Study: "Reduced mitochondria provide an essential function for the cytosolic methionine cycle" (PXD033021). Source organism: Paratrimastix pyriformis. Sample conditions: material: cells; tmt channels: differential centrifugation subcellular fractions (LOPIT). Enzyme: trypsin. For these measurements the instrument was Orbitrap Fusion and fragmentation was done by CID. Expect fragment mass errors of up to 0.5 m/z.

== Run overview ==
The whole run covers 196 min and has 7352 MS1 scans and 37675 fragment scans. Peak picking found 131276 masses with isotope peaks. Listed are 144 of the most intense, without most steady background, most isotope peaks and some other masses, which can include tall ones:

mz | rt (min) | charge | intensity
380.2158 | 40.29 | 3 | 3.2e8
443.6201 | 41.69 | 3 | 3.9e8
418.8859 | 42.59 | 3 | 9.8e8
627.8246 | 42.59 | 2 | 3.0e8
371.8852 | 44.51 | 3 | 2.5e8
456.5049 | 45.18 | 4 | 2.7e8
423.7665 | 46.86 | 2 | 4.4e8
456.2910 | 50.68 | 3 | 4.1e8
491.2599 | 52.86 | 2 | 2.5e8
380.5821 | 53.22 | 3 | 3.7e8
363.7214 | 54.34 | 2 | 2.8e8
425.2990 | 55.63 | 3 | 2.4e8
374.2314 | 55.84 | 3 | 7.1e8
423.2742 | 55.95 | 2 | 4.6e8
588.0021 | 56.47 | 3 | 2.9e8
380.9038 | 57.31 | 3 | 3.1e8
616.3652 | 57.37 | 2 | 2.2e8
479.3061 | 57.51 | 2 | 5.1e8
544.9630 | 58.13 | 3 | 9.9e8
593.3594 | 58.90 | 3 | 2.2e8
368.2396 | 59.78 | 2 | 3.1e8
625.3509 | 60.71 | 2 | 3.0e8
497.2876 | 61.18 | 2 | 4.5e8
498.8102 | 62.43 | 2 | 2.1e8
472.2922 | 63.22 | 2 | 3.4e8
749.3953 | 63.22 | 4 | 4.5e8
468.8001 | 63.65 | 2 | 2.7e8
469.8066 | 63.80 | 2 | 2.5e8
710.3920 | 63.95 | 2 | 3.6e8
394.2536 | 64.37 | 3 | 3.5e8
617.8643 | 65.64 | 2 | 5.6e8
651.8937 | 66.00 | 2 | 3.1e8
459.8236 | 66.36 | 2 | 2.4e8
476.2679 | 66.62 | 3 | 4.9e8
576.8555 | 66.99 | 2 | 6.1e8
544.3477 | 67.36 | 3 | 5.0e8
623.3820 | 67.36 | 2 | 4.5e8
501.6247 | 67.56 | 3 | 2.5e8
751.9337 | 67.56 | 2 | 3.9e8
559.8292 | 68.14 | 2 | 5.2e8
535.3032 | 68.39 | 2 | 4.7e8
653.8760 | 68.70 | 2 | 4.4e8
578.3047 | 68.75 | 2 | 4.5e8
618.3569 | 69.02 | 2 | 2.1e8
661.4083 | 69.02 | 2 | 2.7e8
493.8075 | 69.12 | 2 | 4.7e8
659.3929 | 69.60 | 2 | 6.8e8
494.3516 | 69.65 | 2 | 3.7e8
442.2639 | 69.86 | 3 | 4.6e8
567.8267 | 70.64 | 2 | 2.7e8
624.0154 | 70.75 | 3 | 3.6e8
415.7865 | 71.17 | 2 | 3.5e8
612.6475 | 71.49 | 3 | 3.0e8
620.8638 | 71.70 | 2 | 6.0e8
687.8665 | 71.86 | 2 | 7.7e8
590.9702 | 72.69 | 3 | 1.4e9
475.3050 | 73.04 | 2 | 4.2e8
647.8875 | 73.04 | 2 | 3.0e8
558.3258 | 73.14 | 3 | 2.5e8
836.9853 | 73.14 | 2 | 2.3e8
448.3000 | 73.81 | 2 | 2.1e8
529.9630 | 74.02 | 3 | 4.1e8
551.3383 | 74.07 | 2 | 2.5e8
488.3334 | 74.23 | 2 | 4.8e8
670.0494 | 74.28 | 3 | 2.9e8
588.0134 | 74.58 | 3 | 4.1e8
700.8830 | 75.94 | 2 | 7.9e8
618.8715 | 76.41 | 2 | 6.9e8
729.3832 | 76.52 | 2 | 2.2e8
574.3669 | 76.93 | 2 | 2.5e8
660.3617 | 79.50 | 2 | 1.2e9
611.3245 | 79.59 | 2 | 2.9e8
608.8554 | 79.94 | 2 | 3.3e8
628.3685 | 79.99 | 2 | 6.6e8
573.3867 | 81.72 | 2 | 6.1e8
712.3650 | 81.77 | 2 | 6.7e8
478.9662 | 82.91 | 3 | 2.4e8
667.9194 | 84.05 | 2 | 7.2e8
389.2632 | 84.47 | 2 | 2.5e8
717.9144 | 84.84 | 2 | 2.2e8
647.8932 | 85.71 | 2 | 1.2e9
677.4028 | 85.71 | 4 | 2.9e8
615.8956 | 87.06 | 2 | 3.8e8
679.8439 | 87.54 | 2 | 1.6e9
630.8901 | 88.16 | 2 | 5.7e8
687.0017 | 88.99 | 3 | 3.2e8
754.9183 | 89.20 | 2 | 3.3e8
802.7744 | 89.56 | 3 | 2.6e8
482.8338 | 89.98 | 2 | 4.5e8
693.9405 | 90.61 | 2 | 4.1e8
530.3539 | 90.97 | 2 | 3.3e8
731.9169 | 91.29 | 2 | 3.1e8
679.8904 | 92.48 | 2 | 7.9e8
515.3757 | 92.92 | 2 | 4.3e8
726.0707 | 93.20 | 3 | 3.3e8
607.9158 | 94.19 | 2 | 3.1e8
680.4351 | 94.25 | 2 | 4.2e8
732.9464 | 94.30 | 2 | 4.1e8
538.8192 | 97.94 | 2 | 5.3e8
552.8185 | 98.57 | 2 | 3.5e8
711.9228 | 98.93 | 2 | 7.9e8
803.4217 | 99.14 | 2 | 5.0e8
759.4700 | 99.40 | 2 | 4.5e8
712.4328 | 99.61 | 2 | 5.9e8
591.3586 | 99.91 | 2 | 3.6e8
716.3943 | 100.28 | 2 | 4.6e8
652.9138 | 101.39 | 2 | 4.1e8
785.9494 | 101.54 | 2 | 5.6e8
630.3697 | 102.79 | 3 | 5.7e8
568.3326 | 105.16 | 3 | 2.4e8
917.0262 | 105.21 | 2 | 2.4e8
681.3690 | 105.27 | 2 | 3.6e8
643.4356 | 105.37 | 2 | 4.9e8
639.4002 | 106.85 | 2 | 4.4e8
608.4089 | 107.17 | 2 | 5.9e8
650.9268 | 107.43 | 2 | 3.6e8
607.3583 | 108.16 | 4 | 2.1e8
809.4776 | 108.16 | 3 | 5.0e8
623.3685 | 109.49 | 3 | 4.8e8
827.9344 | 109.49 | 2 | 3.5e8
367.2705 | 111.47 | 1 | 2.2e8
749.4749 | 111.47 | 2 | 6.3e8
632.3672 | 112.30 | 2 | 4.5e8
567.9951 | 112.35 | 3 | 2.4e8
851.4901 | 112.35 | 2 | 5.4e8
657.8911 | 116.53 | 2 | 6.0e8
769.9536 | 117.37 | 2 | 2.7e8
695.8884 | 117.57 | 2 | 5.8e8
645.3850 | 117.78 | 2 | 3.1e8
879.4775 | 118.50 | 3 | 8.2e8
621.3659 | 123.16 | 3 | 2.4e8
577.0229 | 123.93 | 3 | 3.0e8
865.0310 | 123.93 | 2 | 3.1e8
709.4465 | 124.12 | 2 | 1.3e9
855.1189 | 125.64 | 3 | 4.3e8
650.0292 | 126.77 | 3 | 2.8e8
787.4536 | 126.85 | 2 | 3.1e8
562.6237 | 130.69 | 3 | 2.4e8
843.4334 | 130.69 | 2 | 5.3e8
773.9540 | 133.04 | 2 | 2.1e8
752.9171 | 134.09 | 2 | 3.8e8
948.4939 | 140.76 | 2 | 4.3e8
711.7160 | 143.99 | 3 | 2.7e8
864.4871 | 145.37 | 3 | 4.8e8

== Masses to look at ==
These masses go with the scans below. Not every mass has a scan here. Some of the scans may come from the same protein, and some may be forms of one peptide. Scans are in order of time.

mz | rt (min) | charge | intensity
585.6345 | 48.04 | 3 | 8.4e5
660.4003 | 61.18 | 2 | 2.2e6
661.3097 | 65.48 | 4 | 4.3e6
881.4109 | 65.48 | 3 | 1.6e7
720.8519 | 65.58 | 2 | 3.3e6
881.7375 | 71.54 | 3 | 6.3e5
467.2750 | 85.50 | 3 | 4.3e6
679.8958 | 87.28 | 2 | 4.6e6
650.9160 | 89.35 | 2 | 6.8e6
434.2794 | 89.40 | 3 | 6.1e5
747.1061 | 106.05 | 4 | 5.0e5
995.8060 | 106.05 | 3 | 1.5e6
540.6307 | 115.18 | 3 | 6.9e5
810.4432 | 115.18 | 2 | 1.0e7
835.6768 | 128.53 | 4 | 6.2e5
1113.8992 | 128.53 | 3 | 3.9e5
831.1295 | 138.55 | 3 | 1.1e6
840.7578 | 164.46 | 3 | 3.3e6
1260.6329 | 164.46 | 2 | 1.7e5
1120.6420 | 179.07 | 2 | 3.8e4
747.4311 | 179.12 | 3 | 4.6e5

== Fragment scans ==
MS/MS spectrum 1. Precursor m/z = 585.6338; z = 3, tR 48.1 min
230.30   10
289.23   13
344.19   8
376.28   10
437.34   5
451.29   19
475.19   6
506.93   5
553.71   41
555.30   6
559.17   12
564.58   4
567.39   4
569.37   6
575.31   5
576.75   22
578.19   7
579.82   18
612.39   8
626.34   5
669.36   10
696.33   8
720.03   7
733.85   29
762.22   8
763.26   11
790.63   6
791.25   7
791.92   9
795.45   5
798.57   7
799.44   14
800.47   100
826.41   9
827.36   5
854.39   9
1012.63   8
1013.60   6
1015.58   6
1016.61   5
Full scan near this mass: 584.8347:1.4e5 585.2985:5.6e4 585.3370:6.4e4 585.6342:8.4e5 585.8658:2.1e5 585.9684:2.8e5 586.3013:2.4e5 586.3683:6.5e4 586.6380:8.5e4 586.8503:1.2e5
Assignments:
y3	289.23
b4^2+	451.29
y5	578.19
p-18^3+	579.82
b7^2+	669.36
b8^2+	733.85
b10^2+	791.25
y7	854.39
Potential peptides:
  (+229.16)-GK(+229.16)QEFEC(+57.02)EGGR: near certain

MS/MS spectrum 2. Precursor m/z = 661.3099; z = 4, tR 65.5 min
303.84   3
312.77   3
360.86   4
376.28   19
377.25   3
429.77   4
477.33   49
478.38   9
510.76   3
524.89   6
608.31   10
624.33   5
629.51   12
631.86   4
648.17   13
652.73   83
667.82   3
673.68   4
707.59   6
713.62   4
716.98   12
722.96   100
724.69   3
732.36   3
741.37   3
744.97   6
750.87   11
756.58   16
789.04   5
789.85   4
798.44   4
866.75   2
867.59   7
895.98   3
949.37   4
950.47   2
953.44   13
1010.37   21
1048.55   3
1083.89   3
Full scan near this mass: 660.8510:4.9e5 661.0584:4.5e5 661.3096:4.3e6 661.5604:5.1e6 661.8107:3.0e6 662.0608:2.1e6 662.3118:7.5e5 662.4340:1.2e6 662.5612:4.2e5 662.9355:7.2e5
Assignments:
y3^2+	312.77
y1	376.28
y1 isotope	377.25
y2	477.33
y2 isotope	478.38
y3	624.33
b4	732.36
b6	949.37
b6 isotope	950.47
b16^2+	1010.37
b7	1048.55
Potential peptides:
  (+229.16)-QC(+57.02)VDC(+57.02)GVC(+57.02)THQGTGDNFTK(+229.16): very likely

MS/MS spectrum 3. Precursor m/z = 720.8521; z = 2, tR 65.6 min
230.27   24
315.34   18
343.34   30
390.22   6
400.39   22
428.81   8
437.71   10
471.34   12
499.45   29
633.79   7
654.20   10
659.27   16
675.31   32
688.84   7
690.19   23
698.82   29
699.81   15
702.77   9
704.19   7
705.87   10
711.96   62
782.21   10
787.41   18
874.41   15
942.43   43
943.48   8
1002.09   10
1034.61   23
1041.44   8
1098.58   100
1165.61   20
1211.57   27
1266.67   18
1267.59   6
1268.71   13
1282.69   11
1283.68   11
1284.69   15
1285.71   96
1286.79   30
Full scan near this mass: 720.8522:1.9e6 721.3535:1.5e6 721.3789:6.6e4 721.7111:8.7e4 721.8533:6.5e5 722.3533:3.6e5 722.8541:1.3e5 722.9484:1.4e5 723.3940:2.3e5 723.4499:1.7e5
Assignments:
a1	315.34
b1	343.34
y3-17	390.22
b2	400.39
a3	471.34
b3	499.45
y5	654.20
p-18^2+	711.96
b5	787.41
b6	874.41
y7	942.43
y7 isotope	943.48
b7	1034.61
y8	1041.44
y9	1098.58
b8	1165.61
b9	1266.67
b9 isotope	1267.59
Potential peptides:
  (+229.16)-LGVC(+57.02)QSC(+57.02)MTR: near certain

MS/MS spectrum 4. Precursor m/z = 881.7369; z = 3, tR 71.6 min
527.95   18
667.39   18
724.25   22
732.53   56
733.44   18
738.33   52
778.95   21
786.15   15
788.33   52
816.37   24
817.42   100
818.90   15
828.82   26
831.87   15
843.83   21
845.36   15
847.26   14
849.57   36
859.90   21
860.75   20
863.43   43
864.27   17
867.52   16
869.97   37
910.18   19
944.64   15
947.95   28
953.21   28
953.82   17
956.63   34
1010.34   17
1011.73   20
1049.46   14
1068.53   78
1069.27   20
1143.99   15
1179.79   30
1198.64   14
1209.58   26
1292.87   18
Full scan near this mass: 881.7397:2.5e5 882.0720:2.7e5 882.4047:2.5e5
Assignments:
y10^2+	667.39
b10^2+	724.25
y4	738.33
b11^2+	788.33
y13^2+	847.26
b13^2+	867.52
b15-18^2+	944.64
b15^2+	953.82
b16^2+	1010.34
y7	1011.73
b7	1049.46
y8	1068.53
b8	1209.58
Potential peptides:
  (+229.16)-Q(+0.98)C(+57.02)VDC(+57.02)GVC(+57.02)THQGTGDNFTK(+229.16): very likely

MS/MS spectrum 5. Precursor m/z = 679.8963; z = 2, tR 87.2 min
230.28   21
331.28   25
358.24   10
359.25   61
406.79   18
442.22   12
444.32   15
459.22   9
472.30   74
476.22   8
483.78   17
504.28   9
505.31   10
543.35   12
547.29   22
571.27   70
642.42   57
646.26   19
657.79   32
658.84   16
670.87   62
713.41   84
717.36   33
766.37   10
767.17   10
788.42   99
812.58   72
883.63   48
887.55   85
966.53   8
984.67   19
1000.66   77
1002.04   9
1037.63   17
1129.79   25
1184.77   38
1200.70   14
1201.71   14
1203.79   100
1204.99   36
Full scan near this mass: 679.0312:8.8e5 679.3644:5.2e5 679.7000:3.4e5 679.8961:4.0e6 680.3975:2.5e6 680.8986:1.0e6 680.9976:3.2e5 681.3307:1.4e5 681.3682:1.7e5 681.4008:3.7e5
Assignments:
a1	331.28
y3-17	358.24
b1	359.25
a2	444.32
y4-17	459.22
b2	472.30
y4	476.22
a3	543.35
y5	547.29
b3	571.27
b4	642.42
y6	646.26
p-18^2+	670.87
b5	713.41
y7	717.36
y8	788.42
b6	812.58
b7	883.63
y9	887.55
b8-18	966.53
b8	984.67
y10	1000.66
b9-18	1037.63
b10	1184.77
Potential peptides:
  (+229.16)-ELVAAVATAER: near certain

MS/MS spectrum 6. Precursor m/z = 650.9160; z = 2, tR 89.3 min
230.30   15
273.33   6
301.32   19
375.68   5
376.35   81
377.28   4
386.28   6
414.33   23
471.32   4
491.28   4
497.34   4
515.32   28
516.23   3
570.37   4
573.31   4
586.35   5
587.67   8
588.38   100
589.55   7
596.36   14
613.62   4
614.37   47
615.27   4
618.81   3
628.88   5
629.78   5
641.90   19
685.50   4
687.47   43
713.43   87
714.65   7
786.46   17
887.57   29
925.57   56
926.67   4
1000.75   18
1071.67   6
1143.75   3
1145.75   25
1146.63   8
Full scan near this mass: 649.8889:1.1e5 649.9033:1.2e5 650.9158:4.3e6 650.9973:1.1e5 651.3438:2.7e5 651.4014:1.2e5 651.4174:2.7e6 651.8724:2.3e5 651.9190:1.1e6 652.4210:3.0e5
Assignments:
a1	273.33
b1	301.32
y1	376.35
y1 isotope	377.28
a2	386.28
b2	414.33
y2	491.28
b3-18	497.34
b3	515.32
b3 isotope	516.23
y3-18	570.37
a4	586.35
y3	588.38
y3 isotope	589.55
b4-18	596.36
b4	614.37
b4 isotope	615.27
p-18^2+	641.90
a5	685.50
y4	687.47
b5	713.43
y5	786.46
y6	887.57
b7	925.57
b7 isotope	926.67
y7	1000.75
Potential peptides:
  (+229.16)-ALTVVPDK(+229.16): near certain

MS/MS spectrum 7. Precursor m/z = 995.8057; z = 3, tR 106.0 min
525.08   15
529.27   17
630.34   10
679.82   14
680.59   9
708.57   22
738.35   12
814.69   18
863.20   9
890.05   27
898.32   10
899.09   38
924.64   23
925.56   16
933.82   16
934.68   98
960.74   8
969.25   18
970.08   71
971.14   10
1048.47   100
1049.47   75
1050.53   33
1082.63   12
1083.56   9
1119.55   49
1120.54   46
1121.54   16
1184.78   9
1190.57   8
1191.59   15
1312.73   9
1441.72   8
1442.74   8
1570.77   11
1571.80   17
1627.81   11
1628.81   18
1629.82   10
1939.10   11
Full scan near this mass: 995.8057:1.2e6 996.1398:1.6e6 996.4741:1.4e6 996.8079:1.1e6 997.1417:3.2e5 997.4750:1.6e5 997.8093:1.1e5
Assignments:
y9^2+	525.08
y4	529.27
y5	630.34
y13^2+	679.82
y14^2+	708.57
b4	738.35
b13^2+	814.69
b14^2+	863.20
b15^2+	898.32
b6	924.64
b6 isotope	925.56
b16^2+	933.82
b17-18^2+	960.74
y9	1048.47
y9 isotope	1049.47
b8	1082.63
b8 isotope	1083.56
y10	1119.55
y11	1190.57
b10	1312.73
b11	1441.72
b11 isotope	1442.74
b12	1570.77
b13	1627.81
Potential peptides:
  (+229.16)-FYVVDASATEEEGPAAAPSSM(+15.99)TPEQR: very likely

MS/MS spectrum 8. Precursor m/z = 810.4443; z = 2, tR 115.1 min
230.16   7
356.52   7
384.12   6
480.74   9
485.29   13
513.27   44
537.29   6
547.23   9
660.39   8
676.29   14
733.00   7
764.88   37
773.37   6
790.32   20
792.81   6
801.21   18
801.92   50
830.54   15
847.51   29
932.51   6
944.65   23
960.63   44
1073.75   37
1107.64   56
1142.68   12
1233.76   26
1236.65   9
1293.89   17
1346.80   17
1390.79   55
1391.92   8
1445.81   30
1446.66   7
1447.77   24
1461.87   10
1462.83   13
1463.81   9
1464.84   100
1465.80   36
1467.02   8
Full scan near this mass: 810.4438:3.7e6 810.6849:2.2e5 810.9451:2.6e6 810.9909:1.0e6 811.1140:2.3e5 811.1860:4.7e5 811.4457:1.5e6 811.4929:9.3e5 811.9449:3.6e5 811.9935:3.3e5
Assignments:
a2	356.52
a3	485.29
b3	513.27
y4	547.23
y5	660.39
b4	676.29
b5-17	773.37
b5	790.32
p-18^2+	801.92
y7	830.54
b6	847.51
a7	932.51
y8	944.65
b7	960.63
b8	1073.75
y9	1107.64
b9	1233.76
y10	1236.65
y11	1293.89
b10	1346.80
b11	1445.81
b11 isotope	1446.66
Potential peptides:
  (+229.16)-PGEYNGLLC(+57.02)IVR: near certain

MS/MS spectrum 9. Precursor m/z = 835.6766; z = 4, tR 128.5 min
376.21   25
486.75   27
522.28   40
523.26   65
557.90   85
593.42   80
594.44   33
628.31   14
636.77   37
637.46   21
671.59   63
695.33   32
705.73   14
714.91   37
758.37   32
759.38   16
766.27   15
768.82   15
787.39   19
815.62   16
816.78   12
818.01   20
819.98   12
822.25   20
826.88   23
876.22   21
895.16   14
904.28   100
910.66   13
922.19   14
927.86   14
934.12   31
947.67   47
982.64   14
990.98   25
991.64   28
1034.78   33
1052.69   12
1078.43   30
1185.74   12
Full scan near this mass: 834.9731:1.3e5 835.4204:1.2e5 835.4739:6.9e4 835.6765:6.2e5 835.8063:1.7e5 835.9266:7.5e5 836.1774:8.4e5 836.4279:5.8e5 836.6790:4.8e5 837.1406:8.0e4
Assignments:
y1	376.21
b7^2+	486.75
y2	523.26
y4	695.33
b14-18^2+	758.37
y5	766.27
y12^2+	768.82
y15-18^2+ or y6	895.16
y15^2+	904.28
y16^2+	947.67
y17^2+	990.98
y18^2+	1034.78
b20^2+	1052.69
y19^2+	1078.43
b10	1185.74
Potential peptides:
  (+229.16)-LMSPANEAAASSSSGVNTQAILDEATAM(+15.99)K(+229.16): very likely

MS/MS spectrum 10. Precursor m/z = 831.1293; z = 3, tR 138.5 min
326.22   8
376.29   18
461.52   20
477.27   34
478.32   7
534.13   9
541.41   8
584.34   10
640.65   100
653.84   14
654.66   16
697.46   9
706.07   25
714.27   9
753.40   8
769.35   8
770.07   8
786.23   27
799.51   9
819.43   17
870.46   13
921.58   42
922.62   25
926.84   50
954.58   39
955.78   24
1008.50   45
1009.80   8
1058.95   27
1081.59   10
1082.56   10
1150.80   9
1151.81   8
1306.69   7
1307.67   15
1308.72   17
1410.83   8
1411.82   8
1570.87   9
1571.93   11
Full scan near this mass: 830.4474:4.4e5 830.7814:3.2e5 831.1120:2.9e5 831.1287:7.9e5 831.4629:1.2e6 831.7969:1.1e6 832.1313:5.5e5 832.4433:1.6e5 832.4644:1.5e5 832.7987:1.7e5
Assignments:
y1	376.29
y6^2+	461.52
y2	477.27
y2 isotope	478.32
y7^2+	541.41
b3	584.34
b9^2+	640.65
b4	697.46
b10^2+	706.07
y4	753.40
y11^2+	769.35
b11^2+	786.23
b13^2+	870.46
y6	921.58
y6 isotope	922.62
b14^2+	926.84
b6 or y14^2+	954.58
b15^2+	1008.50
y7	1081.59
b8	1150.80
b8 isotope	1151.81
b10	1410.83
b10 isotope	1411.82
b11	1570.87
b11 isotope	1571.93
Potential peptides:
  (+229.16)-QLLLEQPVEMC(+57.02)PALYTK(+229.16): near certain

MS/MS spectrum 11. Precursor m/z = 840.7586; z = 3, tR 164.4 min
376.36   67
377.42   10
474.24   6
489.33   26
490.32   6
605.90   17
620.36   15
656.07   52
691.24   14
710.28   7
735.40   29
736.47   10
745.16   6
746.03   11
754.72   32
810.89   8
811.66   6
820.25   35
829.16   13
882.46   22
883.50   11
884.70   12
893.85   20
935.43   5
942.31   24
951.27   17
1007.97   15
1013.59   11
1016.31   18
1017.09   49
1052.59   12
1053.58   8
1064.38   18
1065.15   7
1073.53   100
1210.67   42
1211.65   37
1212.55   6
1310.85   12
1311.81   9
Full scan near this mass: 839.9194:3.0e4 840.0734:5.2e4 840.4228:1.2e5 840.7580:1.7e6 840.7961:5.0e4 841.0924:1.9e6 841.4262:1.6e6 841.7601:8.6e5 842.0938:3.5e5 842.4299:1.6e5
Assignments:
y1	376.36
y1 isotope	377.42
b2	474.24
y2	489.33
y2 isotope	490.32
b9^2+	605.90
y3	620.36
y9^2+	656.07
y4	735.40
y4 isotope	736.47
b12^2+	754.72
b13-18^2+	810.89
b13^2+	820.25
y5	882.46
y5 isotope	883.50
b14-18^2+	884.70
b14^2+	893.85
b15^2+	951.27
y6	1013.59
b16^2+	1016.31
b7	1052.59
b7 isotope	1053.58
b9	1210.67
b9 isotope	1211.65
y9	1310.85
y9 isotope	1311.81
Potential peptides:
  (+229.16)-PFTQDSFGTPEAMFDMLK(+229.16): near certain

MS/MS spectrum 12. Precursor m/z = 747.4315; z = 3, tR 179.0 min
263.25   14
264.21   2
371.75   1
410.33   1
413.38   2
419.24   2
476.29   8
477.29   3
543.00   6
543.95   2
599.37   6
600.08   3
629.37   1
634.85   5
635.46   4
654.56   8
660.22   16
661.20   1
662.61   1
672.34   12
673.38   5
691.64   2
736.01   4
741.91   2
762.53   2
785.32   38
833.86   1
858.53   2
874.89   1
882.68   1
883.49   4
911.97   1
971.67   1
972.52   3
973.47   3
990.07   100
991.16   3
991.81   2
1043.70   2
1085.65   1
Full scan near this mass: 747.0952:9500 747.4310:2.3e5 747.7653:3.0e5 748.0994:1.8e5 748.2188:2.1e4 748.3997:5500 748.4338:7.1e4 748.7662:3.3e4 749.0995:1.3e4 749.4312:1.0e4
Assignments:
y2	263.25
y3	419.24
y4	476.29
y4 isotope	477.29
b9^2+	543.00
b10^2+	599.37
b5	629.37
y6	672.34
y6 isotope	673.38
b13^2+	785.32
y7	858.53
b15^2+	883.49
y8	972.52
b17^2+	990.07
y9	1043.70
Potential peptides:
  (+229.16)-LAGSALTQLLANWPVGRPF: near certain

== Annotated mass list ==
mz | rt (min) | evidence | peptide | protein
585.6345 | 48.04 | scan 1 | (+229.16)-GK(+229.16)QEFEC(+57.02)EGGR | E3 ubiquitin-protein ligase HERC2 (A0ABQ8UH86)
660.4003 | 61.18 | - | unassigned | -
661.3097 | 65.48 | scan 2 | (+229.16)-QC(+57.02)VDC(+57.02)GVC(+57.02)THQGTGDNFTK(+229.16) | E3 ubiquitin-protein ligase HERC2 (A0ABQ8UH86)
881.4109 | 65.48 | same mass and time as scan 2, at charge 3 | (+229.16)-QC(+57.02)VDC(+57.02)GVC(+57.02)THQGTGDNFTK(+229.16) | E3 ubiquitin-protein ligase HERC2 (A0ABQ8UH86)
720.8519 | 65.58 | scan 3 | (+229.16)-LGVC(+57.02)QSC(+57.02)MTR | E3 ubiquitin-protein ligase HERC2 (A0ABQ8UH86)
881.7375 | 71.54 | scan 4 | (+229.16)-Q(+0.98)C(+57.02)VDC(+57.02)GVC(+57.02)THQGTGDNFTK(+229.16) | E3 ubiquitin-protein ligase HERC2 (A0ABQ8UH86)
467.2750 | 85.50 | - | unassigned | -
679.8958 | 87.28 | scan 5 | (+229.16)-ELVAAVATAER | E3 ubiquitin-protein ligase HERC2 (A0ABQ8UH86)
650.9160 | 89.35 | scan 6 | (+229.16)-ALTVVPDK(+229.16) | E3 ubiquitin-protein ligase HERC2 (A0ABQ8UH86)
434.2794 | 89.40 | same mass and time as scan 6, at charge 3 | (+229.16)-ALTVVPDK(+229.16) | E3 ubiquitin-protein ligase HERC2 (A0ABQ8UH86)
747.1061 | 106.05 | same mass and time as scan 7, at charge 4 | (+229.16)-FYVVDASATEEEGPAAAPSSM(+15.99)TPEQR | E3 ubiquitin-protein ligase HERC2 (A0ABQ8UH86)
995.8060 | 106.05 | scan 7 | (+229.16)-FYVVDASATEEEGPAAAPSSM(+15.99)TPEQR | E3 ubiquitin-protein ligase HERC2 (A0ABQ8UH86)
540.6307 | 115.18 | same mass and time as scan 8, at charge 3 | (+229.16)-PGEYNGLLC(+57.02)IVR | E3 ubiquitin-protein ligase HERC2 (A0ABQ8UH86)
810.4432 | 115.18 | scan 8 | (+229.16)-PGEYNGLLC(+57.02)IVR | E3 ubiquitin-protein ligase HERC2 (A0ABQ8UH86)
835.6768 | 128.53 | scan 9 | (+229.16)-LMSPANEAAASSSSGVNTQAILDEATAM(+15.99)K(+229.16) | E3 ubiquitin-protein ligase HERC2 (A0ABQ8UH86)
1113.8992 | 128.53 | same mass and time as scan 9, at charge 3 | (+229.16)-LMSPANEAAASSSSGVNTQAILDEATAM(+15.99)K(+229.16) | E3 ubiquitin-protein ligase HERC2 (A0ABQ8UH86)
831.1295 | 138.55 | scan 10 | (+229.16)-QLLLEQPVEMC(+57.02)PALYTK(+229.16) | E3 ubiquitin-protein ligase HERC2 (A0ABQ8UH86)
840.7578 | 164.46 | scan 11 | (+229.16)-PFTQDSFGTPEAMFDMLK(+229.16) | E3 ubiquitin-protein ligase HERC2 (A0ABQ8UH86)
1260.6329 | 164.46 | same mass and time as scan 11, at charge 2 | (+229.16)-PFTQDSFGTPEAMFDMLK(+229.16) | E3 ubiquitin-protein ligase HERC2 (A0ABQ8UH86)
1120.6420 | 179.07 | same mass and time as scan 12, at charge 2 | (+229.16)-LAGSALTQLLANWPVGRPF | E3 ubiquitin-protein ligase HERC2 (A0ABQ8UH86)
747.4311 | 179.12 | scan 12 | (+229.16)-LAGSALTQLLANWPVGRPF | E3 ubiquitin-protein ligase HERC2 (A0ABQ8UH86)

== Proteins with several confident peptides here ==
- Scans 1, 2, 3, 4, 5, 6, 7, 8, 9, 10, 11 and 12: 11 peptides of E3 ubiquitin-protein ligase HERC2 (PAPYR_6903, A0ABQ8UH86). These scans cover residues 2418-2436, 2451-2460, 2547-2557, 2728-2739, 2771-2799, 2818-2852, 3152-3177, 3191-3207, 3216-3223 and 3289-3299 of its 4214 residues.